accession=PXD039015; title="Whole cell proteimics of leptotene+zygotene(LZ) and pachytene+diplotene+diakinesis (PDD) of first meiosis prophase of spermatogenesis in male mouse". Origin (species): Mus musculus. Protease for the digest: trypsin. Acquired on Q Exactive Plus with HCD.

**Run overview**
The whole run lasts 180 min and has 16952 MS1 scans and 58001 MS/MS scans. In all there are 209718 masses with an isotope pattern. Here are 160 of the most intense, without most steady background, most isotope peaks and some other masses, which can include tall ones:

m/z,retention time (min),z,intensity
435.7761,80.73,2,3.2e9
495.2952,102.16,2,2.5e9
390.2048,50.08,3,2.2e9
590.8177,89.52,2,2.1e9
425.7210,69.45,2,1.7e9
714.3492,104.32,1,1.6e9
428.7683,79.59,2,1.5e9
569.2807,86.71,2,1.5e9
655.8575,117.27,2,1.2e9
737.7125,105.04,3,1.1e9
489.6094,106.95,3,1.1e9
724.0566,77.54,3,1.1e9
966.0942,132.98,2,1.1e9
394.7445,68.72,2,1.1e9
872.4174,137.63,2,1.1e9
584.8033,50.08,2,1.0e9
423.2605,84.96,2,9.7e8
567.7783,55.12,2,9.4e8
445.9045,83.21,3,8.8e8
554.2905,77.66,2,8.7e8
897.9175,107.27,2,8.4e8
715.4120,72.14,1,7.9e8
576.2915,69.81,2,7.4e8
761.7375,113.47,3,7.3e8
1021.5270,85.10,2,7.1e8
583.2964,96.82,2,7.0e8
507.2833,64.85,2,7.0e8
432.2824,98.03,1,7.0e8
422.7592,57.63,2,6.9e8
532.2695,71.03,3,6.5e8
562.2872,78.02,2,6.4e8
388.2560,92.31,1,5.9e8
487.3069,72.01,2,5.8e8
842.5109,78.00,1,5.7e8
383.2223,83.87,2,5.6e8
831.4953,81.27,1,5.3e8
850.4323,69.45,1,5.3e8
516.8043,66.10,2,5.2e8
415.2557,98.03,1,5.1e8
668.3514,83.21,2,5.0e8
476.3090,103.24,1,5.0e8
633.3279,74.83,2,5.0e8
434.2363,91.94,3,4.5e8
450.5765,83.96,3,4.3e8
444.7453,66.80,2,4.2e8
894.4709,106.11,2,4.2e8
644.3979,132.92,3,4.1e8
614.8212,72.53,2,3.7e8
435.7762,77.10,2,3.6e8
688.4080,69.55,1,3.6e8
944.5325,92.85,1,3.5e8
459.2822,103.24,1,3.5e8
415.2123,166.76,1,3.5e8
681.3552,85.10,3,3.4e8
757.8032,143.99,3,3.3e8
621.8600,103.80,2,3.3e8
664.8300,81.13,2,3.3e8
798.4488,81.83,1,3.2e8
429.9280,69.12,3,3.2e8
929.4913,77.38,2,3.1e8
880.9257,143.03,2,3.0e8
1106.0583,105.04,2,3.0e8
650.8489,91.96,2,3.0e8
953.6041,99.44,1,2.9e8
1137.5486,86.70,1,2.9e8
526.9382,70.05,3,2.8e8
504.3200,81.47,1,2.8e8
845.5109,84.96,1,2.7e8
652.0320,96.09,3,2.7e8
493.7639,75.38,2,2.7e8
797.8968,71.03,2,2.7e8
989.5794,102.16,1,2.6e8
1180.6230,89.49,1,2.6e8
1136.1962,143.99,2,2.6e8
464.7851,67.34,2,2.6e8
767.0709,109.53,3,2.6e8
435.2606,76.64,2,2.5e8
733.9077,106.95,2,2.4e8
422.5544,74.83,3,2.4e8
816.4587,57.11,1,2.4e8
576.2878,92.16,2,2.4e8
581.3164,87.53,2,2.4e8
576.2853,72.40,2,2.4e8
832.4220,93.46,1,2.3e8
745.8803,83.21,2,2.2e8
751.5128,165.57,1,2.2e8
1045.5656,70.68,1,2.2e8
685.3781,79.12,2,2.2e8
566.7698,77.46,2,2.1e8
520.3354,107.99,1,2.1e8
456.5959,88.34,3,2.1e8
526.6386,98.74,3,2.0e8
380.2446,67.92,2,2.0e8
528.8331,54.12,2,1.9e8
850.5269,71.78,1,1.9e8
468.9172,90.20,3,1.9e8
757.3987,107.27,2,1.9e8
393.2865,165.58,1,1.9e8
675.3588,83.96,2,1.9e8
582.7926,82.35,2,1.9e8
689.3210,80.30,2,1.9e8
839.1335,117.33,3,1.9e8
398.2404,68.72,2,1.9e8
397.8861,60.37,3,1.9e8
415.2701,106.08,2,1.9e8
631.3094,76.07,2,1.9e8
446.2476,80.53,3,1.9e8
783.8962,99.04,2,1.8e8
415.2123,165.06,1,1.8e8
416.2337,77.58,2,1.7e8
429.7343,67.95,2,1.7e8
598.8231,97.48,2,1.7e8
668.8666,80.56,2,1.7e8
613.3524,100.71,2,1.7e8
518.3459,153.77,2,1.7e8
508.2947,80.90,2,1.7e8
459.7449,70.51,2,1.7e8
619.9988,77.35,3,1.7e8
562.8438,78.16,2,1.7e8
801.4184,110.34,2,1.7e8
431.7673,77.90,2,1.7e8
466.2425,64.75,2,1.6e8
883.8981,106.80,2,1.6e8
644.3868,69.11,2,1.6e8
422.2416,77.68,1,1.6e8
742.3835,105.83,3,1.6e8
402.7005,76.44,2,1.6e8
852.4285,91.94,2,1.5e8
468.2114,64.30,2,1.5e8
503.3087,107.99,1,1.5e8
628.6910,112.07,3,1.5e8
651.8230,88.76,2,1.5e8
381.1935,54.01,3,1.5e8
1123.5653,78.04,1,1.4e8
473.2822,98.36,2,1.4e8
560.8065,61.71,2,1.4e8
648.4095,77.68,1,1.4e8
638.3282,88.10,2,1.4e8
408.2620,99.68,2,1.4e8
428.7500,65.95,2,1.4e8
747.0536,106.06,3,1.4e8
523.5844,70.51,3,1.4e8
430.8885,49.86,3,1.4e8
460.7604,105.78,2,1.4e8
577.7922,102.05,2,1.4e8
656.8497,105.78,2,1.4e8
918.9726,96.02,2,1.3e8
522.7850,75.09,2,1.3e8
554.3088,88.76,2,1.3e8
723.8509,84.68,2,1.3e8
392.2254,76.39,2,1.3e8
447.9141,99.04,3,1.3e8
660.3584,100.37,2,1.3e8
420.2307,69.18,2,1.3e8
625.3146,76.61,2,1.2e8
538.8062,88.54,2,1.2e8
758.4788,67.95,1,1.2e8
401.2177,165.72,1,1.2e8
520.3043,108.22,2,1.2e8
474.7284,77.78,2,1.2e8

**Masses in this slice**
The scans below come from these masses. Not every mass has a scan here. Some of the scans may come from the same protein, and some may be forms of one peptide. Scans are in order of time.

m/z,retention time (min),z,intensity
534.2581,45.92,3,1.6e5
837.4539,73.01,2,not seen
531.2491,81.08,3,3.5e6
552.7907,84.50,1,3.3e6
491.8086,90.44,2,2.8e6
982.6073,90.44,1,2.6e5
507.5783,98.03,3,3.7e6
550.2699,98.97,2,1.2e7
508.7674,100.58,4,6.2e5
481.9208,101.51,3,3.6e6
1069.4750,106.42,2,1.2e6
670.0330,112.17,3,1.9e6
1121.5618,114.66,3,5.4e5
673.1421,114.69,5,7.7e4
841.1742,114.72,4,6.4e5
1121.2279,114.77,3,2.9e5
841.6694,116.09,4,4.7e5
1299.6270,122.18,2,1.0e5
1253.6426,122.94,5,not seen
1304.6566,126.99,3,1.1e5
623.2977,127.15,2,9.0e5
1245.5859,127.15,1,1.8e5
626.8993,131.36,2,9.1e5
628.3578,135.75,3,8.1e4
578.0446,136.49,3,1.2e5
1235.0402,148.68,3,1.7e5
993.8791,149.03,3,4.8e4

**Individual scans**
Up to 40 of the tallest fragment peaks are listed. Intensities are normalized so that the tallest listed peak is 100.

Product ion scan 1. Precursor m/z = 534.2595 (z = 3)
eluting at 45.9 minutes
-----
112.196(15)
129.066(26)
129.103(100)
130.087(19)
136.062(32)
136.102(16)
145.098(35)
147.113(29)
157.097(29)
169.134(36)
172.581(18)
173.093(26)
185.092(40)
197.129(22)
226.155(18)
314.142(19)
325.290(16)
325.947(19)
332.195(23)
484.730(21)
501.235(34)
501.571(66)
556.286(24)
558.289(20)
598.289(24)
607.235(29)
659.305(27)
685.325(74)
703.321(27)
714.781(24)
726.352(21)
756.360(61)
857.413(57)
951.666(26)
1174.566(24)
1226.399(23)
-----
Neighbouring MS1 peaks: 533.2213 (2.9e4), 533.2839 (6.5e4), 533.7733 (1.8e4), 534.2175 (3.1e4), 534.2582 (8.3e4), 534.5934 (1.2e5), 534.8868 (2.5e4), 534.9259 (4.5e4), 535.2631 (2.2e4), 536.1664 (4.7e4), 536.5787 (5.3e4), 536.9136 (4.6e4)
Plausible peptides:
  VPSSGSTQTAESHQGK | 99%
Source protein: Calcineurin-binding protein cabin-1 (Cabin1, G3X8Q1)
Explained peaks: [(147.11, "y1"), (332.20, "y3"), (556.29, "y5"), (685.33, "y6"), (756.36, "y7"), (857.41, "y8"), (659.31, "y13^2"), (501.24, "y15^3"), (197.13, "b2"), (129.10, "y1-H2O"), (130.09, "y1-NH3"), (484.73, "y9-NH3^2"), (598.29, "b7-H2O"), (726.35, "b8-H2O"), (169.13, "a2")]

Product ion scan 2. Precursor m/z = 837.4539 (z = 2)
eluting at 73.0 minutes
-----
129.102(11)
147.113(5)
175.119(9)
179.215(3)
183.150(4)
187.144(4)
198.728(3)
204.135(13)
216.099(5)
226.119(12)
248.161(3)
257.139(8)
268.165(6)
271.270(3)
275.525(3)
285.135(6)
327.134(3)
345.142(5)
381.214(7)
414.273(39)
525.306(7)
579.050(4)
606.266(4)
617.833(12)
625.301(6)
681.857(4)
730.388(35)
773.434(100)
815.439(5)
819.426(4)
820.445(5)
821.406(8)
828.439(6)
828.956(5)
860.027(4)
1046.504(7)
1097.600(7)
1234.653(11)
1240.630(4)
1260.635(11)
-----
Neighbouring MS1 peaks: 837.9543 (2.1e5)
Plausible peptides:
  LTPQHDQIQAQPLGK | 99%
Source protein: mRNA-decapping enzyme 1A (Dcp1a, Q91YD3)
Explained peaks: [(147.11, "y1"), (204.14, "y2"), (414.27, "y4"), (1097.60, "y10"), (1234.65, "y11"), (617.83, "y11^2"), (681.86, "y12^2"), (730.39, "y13^2"), (1260.64, "b11"), (129.10, "y1-H2O"), (525.31, "y5-NH3"), (187.14, "a2"), (828.44, "prec-H2O^2"), (268.17, "internal PLG"), (606.27, "internal PQHDQ")]

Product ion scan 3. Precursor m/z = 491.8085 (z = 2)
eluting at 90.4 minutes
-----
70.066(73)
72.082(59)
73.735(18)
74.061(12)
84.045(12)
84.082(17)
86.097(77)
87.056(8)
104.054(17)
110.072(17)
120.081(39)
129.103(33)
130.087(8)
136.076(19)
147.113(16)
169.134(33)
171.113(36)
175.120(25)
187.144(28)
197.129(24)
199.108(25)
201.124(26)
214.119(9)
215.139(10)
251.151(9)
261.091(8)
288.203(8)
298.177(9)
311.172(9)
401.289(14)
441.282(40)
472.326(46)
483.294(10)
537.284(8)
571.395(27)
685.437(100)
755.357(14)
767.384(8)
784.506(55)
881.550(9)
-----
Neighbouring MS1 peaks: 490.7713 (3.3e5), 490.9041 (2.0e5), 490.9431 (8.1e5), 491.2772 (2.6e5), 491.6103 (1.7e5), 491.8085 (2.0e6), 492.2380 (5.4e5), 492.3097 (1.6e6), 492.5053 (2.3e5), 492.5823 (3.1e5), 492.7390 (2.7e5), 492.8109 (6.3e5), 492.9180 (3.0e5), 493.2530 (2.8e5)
Plausible peptides:
  TPVNVALIR | 99%
Source protein: Muscleblind-like protein 3 (Mbnl3, Q8R003)
Explained peaks: [(175.12, "y1"), (288.20, "y2"), (401.29, "y3"), (472.33, "y4"), (571.40, "y5"), (685.44, "y6"), (784.51, "y7"), (441.28, "y8^2"), (199.11, "b2"), (298.18, "b3"), (74.06, "a1"), (171.11, "a2"), (483.29, "prec-NH3^2"), (169.13, "internal PV-CO"), (197.13, "internal PV"), (214.12, "internal VN"), (311.17, "internal PVN"), (70.07, "imm P"), (72.08, "imm V"), (86.10, "imm L/I"), (87.06, "imm N")]

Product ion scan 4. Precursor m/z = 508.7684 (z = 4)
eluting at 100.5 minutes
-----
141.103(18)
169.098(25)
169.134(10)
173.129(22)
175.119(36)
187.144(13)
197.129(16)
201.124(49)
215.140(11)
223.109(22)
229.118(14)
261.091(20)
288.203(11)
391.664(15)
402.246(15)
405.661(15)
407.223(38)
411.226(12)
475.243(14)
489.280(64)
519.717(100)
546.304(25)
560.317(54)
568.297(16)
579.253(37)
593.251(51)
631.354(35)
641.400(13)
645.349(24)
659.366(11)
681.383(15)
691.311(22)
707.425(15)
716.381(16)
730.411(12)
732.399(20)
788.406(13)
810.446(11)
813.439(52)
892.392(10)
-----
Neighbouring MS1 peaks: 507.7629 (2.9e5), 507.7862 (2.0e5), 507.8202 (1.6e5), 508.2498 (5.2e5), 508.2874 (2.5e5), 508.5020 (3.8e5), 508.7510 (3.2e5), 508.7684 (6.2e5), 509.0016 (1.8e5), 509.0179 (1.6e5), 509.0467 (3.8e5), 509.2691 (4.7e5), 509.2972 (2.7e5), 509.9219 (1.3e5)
Plausible peptides:
  ISMEKGDMITLPAGIYHR | 90%
Source protein: Acireductone dioxygenase (Adi1, Q99JT9)
Explained peaks: [(175.12, "y1"), (475.24, "y3"), (645.35, "y5"), (716.38, "y6"), (813.44, "y7"), (407.22, "y7^2"), (201.12, "b2"), (892.39, "b8"), (173.13, "a2")]
Probably mixed in: DDDRNGHIDFITAASNLR (4+), giving y2 288.20, y3 402.25, y4 489.28, y5 560.32, y6 631.35, y7 732.40

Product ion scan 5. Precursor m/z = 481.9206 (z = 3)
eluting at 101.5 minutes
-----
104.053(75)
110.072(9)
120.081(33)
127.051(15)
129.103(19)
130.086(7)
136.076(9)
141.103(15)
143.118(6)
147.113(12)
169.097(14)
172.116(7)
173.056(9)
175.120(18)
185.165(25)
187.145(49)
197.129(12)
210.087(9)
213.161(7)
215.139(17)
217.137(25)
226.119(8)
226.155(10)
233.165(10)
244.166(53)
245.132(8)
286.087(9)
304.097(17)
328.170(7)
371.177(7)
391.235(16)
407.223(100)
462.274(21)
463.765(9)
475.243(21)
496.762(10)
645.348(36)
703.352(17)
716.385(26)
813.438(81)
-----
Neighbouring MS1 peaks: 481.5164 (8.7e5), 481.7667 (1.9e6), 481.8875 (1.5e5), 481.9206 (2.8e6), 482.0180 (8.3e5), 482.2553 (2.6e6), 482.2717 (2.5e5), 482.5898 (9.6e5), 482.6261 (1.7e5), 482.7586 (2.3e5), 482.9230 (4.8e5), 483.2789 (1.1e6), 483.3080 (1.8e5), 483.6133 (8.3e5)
Relative to scan 4, this peptide measures about 588.30 Da lighter. The peaks in common include scan 4's y1, y3, y5, y6, y7 and y7^2.
Plausible peptides:
  GDMITLPAGIYHR | 99%
Source protein: Acireductone dioxygenase (Adi1, Q99JT9)
Explained peaks: [(175.12, "y1"), (475.24, "y3"), (645.35, "y5"), (716.39, "y6"), (813.44, "y7"), (407.22, "y7^2"), (463.77, "y8^2"), (173.06, "b2"), (304.10, "b3"), (286.09, "b3-H2O"), (141.10, "internal PA-CO"), (169.10, "internal PA"), (187.15, "internal IT-CO"), (197.13, "internal IT-H2O"), (215.14, "internal IT"), (217.14, "internal MI-CO"), (226.12, "internal PAG"), (245.13, "internal MI"), (104.05, "imm M"), (110.07, "imm H"), (136.08, "imm Y")]

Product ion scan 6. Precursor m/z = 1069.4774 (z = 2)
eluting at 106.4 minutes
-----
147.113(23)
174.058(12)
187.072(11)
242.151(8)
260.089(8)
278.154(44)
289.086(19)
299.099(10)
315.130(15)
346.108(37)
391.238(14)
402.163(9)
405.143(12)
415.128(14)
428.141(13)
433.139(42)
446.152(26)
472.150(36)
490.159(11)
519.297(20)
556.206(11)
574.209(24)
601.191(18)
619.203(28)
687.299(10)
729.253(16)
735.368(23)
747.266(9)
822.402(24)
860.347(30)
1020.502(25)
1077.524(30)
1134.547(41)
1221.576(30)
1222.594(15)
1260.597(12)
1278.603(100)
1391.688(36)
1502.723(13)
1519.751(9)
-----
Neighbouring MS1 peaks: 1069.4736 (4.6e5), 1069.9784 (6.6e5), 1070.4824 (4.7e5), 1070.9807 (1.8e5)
Plausible peptides:
  [Acetyl]-MDGSGEQLGSGGPTSSEQIMK | 99%
Source protein: Apoptosis regulator BAX (Bax, Q07813)
Explained peaks: [(147.11, "y1"), (278.15, "y2"), (391.24, "y3"), (519.30, "y4"), (735.37, "y6"), (822.40, "y7"), (1020.50, "y9"), (1077.52, "y10"), (1134.55, "y11"), (1221.58, "y12"), (1278.60, "y13"), (1391.69, "y14"), (1519.75, "y15"), (174.06, "b1"), (289.09, "b2"), (346.11, "b3"), (433.14, "b4"), (490.16, "b5"), (619.20, "b6"), (747.27, "b7"), (860.35, "b8"), (1260.60, "y13-H2O"), (1502.72, "y15-NH3"), (415.13, "b4-H2O"), (472.15, "b5-H2O"), (601.19, "b6-H2O"), (729.25, "b7-H2O"), (405.14, "a4"), (187.07, "internal GE"), (242.15, "internal QL"), (260.09, "internal DGS"), (315.13, "internal GEQ"), (402.16, "internal SGEQ")]

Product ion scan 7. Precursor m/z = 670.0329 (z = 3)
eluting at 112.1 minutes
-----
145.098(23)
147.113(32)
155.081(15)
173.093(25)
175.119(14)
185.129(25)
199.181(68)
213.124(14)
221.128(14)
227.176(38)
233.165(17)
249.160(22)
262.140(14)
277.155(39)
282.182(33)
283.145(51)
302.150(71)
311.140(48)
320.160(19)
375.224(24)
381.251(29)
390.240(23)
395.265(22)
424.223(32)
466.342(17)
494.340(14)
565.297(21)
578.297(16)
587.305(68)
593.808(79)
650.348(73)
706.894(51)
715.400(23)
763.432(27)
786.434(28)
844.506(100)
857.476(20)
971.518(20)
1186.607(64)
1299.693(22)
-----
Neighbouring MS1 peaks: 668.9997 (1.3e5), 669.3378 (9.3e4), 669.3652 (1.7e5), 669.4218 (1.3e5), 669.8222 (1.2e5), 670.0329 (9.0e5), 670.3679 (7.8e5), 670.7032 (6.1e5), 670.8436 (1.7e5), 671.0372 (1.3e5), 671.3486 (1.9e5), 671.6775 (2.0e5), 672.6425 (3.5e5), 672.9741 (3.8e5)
Plausible peptides:
  ATFYLLIGSANAAKPDLDK | 99%
Source protein: Mitochondrial import receptor subunit TOM70 (Tomm70, Q9CZW5)
Explained peaks: [(147.11, "y1"), (262.14, "y2"), (375.22, "y3"), (587.31, "y5"), (715.40, "y6"), (786.43, "y7"), (857.48, "y8"), (971.52, "y9"), (565.30, "y11^2"), (1186.61, "y12"), (593.81, "y12^2"), (1299.69, "y13"), (650.35, "y13^2"), (706.89, "y14^2"), (763.43, "y15^2"), (173.09, "b2"), (320.16, "b3"), (155.08, "b2-H2O"), (302.15, "b3-H2O"), (578.30, "b5-H2O"), (145.10, "a2"), (199.18, "internal LL-CO"), (227.18, "internal LL"), (249.16, "internal YL-CO"), (277.16, "internal YL"), (283.15, "internal FY-CO"), (311.14, "internal FY"), (390.24, "internal YLL"), (424.22, "internal FYL")]

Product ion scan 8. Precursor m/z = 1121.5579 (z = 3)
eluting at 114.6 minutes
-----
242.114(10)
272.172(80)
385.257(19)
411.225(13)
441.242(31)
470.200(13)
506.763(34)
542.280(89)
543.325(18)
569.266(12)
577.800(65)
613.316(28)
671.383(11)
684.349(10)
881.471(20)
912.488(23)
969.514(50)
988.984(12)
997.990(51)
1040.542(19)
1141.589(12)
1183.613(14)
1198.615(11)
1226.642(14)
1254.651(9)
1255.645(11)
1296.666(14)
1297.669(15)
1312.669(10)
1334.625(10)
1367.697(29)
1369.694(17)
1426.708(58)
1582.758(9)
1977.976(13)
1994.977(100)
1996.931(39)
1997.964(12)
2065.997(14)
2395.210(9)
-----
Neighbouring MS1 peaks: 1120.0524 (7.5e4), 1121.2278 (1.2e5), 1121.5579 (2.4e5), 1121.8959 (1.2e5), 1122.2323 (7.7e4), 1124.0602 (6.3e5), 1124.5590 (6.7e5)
Plausible peptides: no confident match

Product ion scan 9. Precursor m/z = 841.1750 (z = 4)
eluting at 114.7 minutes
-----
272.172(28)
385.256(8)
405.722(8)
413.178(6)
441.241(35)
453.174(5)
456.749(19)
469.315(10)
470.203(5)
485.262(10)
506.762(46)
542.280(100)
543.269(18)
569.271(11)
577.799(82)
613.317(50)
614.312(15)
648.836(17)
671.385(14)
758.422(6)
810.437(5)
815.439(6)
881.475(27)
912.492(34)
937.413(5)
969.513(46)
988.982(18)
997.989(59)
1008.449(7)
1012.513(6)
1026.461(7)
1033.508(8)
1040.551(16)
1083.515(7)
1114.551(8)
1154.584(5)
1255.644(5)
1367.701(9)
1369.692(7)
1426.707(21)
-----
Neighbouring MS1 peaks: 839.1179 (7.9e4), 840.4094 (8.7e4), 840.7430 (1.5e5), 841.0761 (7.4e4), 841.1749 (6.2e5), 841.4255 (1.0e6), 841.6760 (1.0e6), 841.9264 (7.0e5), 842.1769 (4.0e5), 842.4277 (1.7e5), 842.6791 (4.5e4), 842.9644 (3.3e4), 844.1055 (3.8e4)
Plausible peptides:
  [Acetyl]-AASKPIEAAMAAAAAPGSGNGVGGGGGTAGPGSGAGTLPR | 90%
Source protein: Mitochondrial import receptor subunit TOM70 (Tomm70, Q9CZW5)
Explained peaks: [(272.17, "y2"), (385.26, "y3"), (671.39, "y7"), (758.42, "y8"), (815.44, "y9"), (912.49, "y10"), (456.75, "y10^2"), (969.51, "y11"), (485.26, "y11^2"), (1040.55, "y12"), (1255.64, "y15"), (1369.69, "y17"), (1426.71, "y18"), (997.99, "y25^2"), (1033.51, "y26^2"), (810.44, "b8"), (405.72, "b8^2"), (881.48, "b9"), (441.24, "b9^2"), (1012.51, "b10"), (506.76, "b10^2"), (542.28, "b11^2"), (1154.58, "b12"), (577.80, "b12^2"), (613.32, "b13^2"), (648.84, "b14^2"), (1367.70, "b15"), (988.98, "y25-H2O^2"), (413.18, "internal PGSGN"), (470.20, "internal PGSGNG")]

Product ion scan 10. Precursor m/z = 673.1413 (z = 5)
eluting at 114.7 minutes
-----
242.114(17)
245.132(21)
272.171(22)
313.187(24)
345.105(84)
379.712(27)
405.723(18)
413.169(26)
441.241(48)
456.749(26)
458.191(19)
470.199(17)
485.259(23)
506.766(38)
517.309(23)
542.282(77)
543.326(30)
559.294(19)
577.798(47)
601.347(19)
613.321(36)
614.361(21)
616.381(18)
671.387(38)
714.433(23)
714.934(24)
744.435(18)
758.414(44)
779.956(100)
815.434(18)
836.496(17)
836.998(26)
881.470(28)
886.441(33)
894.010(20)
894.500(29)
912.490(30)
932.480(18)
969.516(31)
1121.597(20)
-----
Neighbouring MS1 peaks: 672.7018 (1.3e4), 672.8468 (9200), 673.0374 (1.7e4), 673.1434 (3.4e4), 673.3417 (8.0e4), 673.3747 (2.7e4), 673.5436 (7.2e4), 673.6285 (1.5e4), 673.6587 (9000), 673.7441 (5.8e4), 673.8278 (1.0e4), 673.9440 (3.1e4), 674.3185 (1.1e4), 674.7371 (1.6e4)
The same neutral mass as scan 9, at another charge and at about the same time. Recurring here: scan 9's y2, y7, y8, y9, y10, y10^2, y11 and y11^2.
Plausible peptides:
  [Acetyl]-AASKPIEAAMAAAAAPGSGNGVGGGGGTAGPGSGAGTLPR | 90%
Source protein: Mitochondrial import receptor subunit TOM70 (Tomm70, Q9CZW5)
Explained peaks: [(272.17, "y2"), (543.33, "y5"), (614.36, "y6"), (671.39, "y7"), (758.41, "y8"), (379.71, "y8^2"), (815.43, "y9"), (912.49, "y10"), (456.75, "y10^2"), (969.52, "y11"), (485.26, "y11^2"), (405.72, "b8^2"), (881.47, "b9"), (441.24, "b9^2"), (506.77, "b10^2"), (542.28, "b11^2"), (577.80, "b12^2"), (613.32, "b13^2"), (242.11, "internal PGS"), (313.19, "internal SKP"), (470.20, "internal PGSGNG")]

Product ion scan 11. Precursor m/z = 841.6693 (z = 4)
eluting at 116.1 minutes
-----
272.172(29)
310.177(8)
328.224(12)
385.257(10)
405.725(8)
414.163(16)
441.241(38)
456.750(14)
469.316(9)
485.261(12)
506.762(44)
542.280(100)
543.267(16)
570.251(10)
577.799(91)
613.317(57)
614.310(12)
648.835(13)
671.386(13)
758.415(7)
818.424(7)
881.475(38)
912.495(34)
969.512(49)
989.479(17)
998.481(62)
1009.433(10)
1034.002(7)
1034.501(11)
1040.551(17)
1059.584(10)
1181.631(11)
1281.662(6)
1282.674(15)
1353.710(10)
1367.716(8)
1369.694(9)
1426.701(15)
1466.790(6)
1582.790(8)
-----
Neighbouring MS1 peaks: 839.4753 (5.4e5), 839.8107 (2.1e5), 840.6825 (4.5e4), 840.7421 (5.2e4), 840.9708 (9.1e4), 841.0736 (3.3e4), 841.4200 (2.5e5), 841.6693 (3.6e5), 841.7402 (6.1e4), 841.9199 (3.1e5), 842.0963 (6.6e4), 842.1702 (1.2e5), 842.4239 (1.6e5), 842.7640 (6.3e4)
Plausible peptides:
  [Formyl]-AASKPIEAAM[Oxidation]AAAAAPGSGNGVGGGGGTAGPGSGAGTLPR | 30%
Source protein: Mitochondrial import receptor subunit TOM70 (Tomm70, Q9CZW5), if the peptide is right
Explained peaks: [(272.17, "y2"), (385.26, "y3"), (671.39, "y7"), (758.42, "y8"), (912.50, "y10"), (456.75, "y10^2"), (969.51, "y11"), (485.26, "y11^2"), (1040.55, "y12"), (1426.70, "y18"), (1582.79, "y20"), (543.27, "b11^2"), (614.31, "b13^2"), (1369.69, "b15"), (989.48, "b23-NH3^2")]

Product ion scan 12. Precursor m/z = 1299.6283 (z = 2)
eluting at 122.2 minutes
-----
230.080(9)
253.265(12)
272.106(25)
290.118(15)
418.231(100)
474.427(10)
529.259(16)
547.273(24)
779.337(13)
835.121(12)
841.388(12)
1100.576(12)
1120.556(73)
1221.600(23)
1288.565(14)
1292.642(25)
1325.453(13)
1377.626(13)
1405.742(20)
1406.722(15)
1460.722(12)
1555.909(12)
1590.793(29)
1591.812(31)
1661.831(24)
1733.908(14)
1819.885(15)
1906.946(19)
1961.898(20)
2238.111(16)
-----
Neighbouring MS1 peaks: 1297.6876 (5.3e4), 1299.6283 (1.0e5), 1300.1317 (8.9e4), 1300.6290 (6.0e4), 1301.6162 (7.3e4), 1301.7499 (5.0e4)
Plausible peptides:
  GTMAPSFSSAAGQLATPESFIEPSSK | 90%
Source protein: mRNA-decapping enzyme 1A (Dcp1a, Q91YD3)
Explained peaks: [(418.23, "y4"), (547.27, "y5"), (1120.56, "y10"), (1221.60, "y11"), (1292.64, "y12"), (1405.74, "y13"), (1590.79, "y15"), (1661.83, "y16"), (1819.89, "y18"), (1906.95, "y19"), (2238.11, "y22"), (290.12, "b3"), (779.34, "b8"), (1377.63, "b15"), (529.26, "y5-H2O"), (272.11, "b3-H2O")]

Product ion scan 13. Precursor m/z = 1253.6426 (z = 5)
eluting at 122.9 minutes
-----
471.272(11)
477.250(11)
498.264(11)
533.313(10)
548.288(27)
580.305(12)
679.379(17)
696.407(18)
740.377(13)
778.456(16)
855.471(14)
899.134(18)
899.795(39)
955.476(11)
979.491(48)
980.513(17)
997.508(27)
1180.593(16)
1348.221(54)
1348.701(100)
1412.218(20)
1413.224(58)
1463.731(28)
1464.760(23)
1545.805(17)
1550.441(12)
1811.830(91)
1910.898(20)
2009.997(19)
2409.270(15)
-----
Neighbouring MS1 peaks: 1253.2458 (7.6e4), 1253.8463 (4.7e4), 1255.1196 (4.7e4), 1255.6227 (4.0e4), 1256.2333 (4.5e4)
Plausible peptides: none found

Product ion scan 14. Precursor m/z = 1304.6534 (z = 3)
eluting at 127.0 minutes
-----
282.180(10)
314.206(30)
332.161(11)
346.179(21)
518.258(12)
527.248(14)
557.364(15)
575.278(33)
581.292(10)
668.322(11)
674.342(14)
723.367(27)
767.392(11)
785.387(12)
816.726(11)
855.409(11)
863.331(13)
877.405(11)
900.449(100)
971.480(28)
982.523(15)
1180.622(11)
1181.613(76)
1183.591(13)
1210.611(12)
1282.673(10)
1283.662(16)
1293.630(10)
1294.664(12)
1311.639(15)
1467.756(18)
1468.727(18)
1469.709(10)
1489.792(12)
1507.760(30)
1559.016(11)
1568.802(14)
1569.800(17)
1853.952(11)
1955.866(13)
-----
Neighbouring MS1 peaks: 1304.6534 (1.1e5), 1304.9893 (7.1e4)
Plausible peptides:
  TLVVQDEPVGGDTPVPFTPYASATGQTPLAPEVGGAENK via the M+2 peak | 65%
  TLVVQDEPVGGDTPVPFTPYASATGQ[Deamidated]TPLAPEVGGAENK via the M+1 peak | 20%
The extra dalton could be deamidation or an isotope peak.
Source protein: Lysine-specific demethylase 3B (Kdm3b, Q6ZPY7)
Explained peaks for the leading candidate: [(518.26, "y5"), (575.28, "y6"), (674.34, "y7"), (900.45, "y9"), (971.48, "y10"), (1181.61, "y12"), (1282.67, "y13"), (1467.76, "y15"), (1568.80, "y16"), (314.21, "b3"), (1210.61, "b12"), (1311.64, "b13"), (1507.76, "b15"), (785.39, "y8-H2O"), (855.41, "y18-NH3^2"), (767.39, "b7-H2O"), (1293.63, "b13-H2O"), (282.18, "internal PLA"), (332.16, "internal PYA"), (346.18, "internal PFT"), (527.25, "internal PVGGDT"), (1569.80, "y16 13C")]

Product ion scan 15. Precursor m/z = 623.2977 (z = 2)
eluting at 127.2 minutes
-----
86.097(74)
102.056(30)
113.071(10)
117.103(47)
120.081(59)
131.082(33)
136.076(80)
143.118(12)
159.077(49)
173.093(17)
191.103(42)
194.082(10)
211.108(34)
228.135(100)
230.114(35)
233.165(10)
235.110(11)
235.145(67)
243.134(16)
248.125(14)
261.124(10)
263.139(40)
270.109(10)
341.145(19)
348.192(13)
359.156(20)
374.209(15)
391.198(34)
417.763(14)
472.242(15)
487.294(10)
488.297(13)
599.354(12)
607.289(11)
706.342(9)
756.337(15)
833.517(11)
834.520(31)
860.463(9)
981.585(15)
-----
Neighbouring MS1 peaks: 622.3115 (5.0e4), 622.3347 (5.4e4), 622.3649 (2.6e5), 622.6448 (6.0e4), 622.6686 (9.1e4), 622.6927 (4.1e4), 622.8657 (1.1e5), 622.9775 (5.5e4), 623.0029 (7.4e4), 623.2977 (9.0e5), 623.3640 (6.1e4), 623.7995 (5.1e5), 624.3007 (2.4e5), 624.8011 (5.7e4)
Plausible peptides:
  VQYMSFLEGTA | 99%
Source protein: Acireductone dioxygenase (Adi1, Q99JT9)
Explained peaks: [(191.10, "y2"), (248.13, "y3"), (228.14, "b2"), (391.20, "b3"), (756.34, "b6"), (173.09, "y2-H2O"), (230.11, "y3-H2O"), (359.16, "y4-H2O"), (472.24, "y5-H2O"), (706.34, "y7-H2O"), (211.11, "b2-NH3"), (131.08, "internal GT-CO"), (159.08, "internal GT"), (235.11, "internal SF"), (243.13, "internal LE"), (348.19, "internal SFL"), (86.10, "imm L/I"), (102.06, "imm E"), (120.08, "imm F"), (136.08, "imm Y")]

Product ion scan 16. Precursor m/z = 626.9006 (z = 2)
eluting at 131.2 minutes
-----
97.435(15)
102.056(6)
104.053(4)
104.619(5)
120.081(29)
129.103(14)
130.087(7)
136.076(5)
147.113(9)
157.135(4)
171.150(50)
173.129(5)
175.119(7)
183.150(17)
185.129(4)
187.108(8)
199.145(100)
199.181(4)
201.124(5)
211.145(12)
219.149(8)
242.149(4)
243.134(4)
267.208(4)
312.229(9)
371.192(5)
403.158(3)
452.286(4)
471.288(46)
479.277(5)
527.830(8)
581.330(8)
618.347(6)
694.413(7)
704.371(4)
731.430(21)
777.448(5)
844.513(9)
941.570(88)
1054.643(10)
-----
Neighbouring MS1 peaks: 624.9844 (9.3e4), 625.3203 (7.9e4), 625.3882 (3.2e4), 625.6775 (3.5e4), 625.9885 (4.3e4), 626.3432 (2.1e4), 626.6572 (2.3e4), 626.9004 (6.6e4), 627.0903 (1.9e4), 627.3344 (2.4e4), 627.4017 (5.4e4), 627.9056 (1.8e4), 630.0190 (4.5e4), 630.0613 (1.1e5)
Plausible peptides:
  VVIPLLQELTK | 99%
Source protein: WD repeat-containing protein 43 (Wdr43, Q6ZQL4)
Explained peaks: [(147.11, "y1"), (618.35, "y5"), (731.43, "y6"), (844.51, "y7"), (941.57, "y8"), (471.29, "y8^2"), (1054.64, "y9"), (527.83, "y9^2"), (199.15, "b2"), (312.23, "b3"), (129.10, "y1-H2O"), (130.09, "y1-NH3"), (171.15, "a2"), (183.15, "internal IP-CO"), (211.15, "internal IP"), (242.15, "internal LQ"), (243.13, "internal EL"), (371.19, "internal LQE"), (452.29, "internal PLLQ"), (581.33, "internal PLLQE"), (694.41, "internal PLLQEL"), (102.06, "imm E")]

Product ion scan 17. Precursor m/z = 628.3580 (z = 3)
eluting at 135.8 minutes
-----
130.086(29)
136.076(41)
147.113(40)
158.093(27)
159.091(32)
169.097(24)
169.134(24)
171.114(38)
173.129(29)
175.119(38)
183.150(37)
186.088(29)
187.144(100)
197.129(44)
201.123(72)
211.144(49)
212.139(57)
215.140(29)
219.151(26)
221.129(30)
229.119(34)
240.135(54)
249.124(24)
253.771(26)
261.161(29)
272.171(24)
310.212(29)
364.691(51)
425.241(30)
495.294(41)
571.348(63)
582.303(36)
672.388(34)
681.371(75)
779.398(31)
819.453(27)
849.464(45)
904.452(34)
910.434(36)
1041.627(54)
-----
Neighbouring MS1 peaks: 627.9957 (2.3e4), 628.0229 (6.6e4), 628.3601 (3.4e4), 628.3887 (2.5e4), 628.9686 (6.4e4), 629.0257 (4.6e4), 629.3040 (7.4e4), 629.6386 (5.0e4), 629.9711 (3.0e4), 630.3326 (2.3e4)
Plausible peptides:
  VPVAQWPALTFTPLVDK via the M+1 peak | 99%
Source protein: Lysine-specific demethylase 3B (Kdm3b, Q6ZPY7)
Explained peaks: [(147.11, "y1"), (571.35, "y5"), (672.39, "y6"), (819.45, "y7"), (197.13, "b2"), (495.29, "b5"), (681.37, "b6"), (849.46, "b8"), (130.09, "y1-NH3"), (169.13, "a2"), (310.21, "internal PLV"), (425.24, "internal PLVD"), (582.30, "internal PVAQW"), (159.09, "imm W")]

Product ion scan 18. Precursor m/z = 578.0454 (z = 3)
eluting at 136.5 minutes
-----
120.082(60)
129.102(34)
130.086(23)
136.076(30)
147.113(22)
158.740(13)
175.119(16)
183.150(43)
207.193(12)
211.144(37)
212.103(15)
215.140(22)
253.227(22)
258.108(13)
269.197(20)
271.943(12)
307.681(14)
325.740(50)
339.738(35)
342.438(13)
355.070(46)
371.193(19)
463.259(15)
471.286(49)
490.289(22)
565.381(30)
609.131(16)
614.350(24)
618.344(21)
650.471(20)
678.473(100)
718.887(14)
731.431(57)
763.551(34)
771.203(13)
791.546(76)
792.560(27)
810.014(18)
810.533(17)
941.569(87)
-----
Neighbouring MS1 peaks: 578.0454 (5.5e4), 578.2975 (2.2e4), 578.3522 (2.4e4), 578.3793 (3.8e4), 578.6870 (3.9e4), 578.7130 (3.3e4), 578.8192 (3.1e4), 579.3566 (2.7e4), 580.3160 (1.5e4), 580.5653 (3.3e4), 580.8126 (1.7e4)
Compared with scan 16, this peptide measures about 479.33 Da heavier. Shared peaks include that scan's y1, y5, y6, y8 and y8^2. Moved by the same mass: that scan's b2 to 678.47 (b6 here), b3 to 791.55 (b7 here).
Plausible peptides:
  IPLRVVIPLLQELTK | 99%
Source protein: WD repeat-containing protein 43 (Wdr43, Q6ZQL4)
Explained peaks: [(147.11, "y1"), (490.29, "y4"), (618.34, "y5"), (731.43, "y6"), (941.57, "y8"), (471.29, "y8^2"), (810.01, "y14^2"), (211.14, "b2"), (678.47, "b6"), (339.74, "b6^2"), (791.55, "b7"), (129.10, "y1-H2O"), (130.09, "y1-NH3"), (183.15, "a2"), (650.47, "a6"), (763.55, "a7"), (215.14, "internal LT"), (258.11, "internal QE"), (371.19, "internal LQE"), (565.38, "internal PLRVV")]

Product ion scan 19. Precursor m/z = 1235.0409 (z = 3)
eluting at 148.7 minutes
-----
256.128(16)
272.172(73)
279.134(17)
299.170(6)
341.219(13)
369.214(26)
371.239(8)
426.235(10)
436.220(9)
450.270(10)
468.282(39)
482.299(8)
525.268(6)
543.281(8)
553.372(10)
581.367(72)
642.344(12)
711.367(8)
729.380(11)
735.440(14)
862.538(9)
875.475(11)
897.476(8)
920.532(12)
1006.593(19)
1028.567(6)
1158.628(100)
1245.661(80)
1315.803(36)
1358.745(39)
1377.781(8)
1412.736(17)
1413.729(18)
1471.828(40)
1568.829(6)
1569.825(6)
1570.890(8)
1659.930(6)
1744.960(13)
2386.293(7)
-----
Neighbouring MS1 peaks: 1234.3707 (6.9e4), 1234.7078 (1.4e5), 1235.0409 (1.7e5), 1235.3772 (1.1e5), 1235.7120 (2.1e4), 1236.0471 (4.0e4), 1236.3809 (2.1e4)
Plausible peptides:
  VLPSAIPIAGSPLVPATTTAVSSVLLSPSVFQQTVPR via the M+2 peak | 90%
Source protein: mRNA-decapping enzyme 1A (Dcp1a, Q91YD3)
Explained peaks: [(272.17, "y2"), (371.24, "y3"), (875.48, "y7"), (1158.63, "y10"), (1245.66, "y11"), (1358.75, "y12"), (1471.83, "y13"), (1570.89, "y14"), (1744.96, "y16"), (2386.29, "y23"), (468.28, "b5"), (581.37, "b6"), (862.54, "b9"), (1006.59, "b11"), (1315.80, "b14"), (450.27, "b5-H2O"), (553.37, "a6"), (256.13, "internal PSA"), (369.21, "internal LPSA"), (426.24, "internal QTVP"), (543.28, "internal PATTTA")]

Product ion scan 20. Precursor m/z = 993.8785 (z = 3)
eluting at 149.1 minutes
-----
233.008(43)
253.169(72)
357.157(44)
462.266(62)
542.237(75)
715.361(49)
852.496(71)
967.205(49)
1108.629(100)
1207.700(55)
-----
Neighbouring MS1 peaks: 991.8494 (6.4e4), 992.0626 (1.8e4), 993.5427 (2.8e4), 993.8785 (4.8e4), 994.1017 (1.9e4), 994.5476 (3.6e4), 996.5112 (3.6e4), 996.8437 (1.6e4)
Plausible peptides:
  SEVTGTKDQADLLALGTAVGSILLYSTVR via the M+1 peak | 60%
Source protein: WD repeat-containing protein 43 (Wdr43, Q6ZQL4), if the peptide is right
Explained peaks: [(462.27, "y4"), (1108.63, "y10"), (1207.70, "y11"), (715.36, "b14^2")]

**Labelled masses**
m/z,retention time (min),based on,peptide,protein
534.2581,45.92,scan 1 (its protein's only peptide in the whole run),VPSSGSTQTAESHQGK,Cabin1 (rests on one peptide)
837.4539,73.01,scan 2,LTPQHDQIQAQPLGK,Dcp1a
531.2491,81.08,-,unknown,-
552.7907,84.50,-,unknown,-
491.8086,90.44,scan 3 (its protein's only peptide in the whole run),TPVNVALIR,Mbnl3 (rests on one peptide)
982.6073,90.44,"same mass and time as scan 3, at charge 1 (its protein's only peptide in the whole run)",TPVNVALIR,Mbnl3 (rests on one peptide)
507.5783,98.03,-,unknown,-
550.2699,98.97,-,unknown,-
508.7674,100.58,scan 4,ISMEKGDMITLPAGIYHR,Adi1
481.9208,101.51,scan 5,GDMITLPAGIYHR,Adi1
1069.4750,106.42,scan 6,[Acetyl]-MDGSGEQLGSGGPTSSEQIMK,Bax
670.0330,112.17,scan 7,ATFYLLIGSANAAKPDLDK,Tomm70
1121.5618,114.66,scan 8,unknown,-
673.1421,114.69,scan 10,[Acetyl]-AASKPIEAAMAAAAAPGSGNGVGGGGGTAGPGSGAGTLPR,Tomm70
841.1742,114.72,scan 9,[Acetyl]-AASKPIEAAMAAAAAPGSGNGVGGGGGTAGPGSGAGTLPR,Tomm70
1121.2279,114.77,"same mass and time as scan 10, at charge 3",[Acetyl]-AASKPIEAAMAAAAAPGSGNGVGGGGGTAGPGSGAGTLPR,Tomm70
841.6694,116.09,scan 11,[Formyl]-AASKPIEAAM[Oxidation]AAAAAPGSGNGVGGGGGTAGPGSGAGTLPR (only a guess),"Tomm70, if the peptide is right"
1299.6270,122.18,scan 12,GTMAPSFSSAAGQLATPESFIEPSSK,Dcp1a
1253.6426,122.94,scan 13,unknown,-
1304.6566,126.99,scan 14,TLVVQDEPVGGDTPVPFTPYASATGQTPLAPEVGGAENK via the M+2 peak (uncertain),Kdm3b
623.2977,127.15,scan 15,VQYMSFLEGTA,Adi1
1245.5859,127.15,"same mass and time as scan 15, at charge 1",VQYMSFLEGTA,Adi1
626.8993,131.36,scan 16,VVIPLLQELTK,Wdr43
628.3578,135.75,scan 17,VPVAQWPALTFTPLVDK via the M+1 peak,Kdm3b
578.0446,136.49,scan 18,IPLRVVIPLLQELTK,Wdr43
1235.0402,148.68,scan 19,VLPSAIPIAGSPLVPATTTAVSSVLLSPSVFQQTVPR via the M+2 peak,Dcp1a
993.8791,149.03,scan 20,SEVTGTKDQADLLALGTAVGSILLYSTVR via the M+1 peak (uncertain),"Wdr43, if the peptide is right"

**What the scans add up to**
- Scans 2, 12 and 19: 3 peptides of mRNA-decapping enzyme 1A (Dcp1a, Q91YD3). These scans cover residues 419-459 and 497-533 of its 602 residues.
- Scans 4, 5 and 15: 3 peptides of Acireductone dioxygenase (Adi1, Q99JT9). These scans cover residues 117-134 and 169-179 of its 179 residues.
- Scans 7, 9 and 10: 2 peptides of Mitochondrial import receptor subunit TOM70 (Tomm70, Q9CZW5). These scans cover residues 2-41 and 339-357 of its 611 residues. Scan 11 may belong here too.
- Scans 14 and 17: 2 peptides of Lysine-specific demethylase 3B (Kdm3b, Q6ZPY7). These scans cover residues 113-129 and 367-405 of its 1762 residues.
- Scans 16 and 18: 2 peptides of WD repeat-containing protein 43 (Wdr43, Q6ZQL4). These scans cover residues 495-509 of its 677 residues. Scan 20 may belong here too.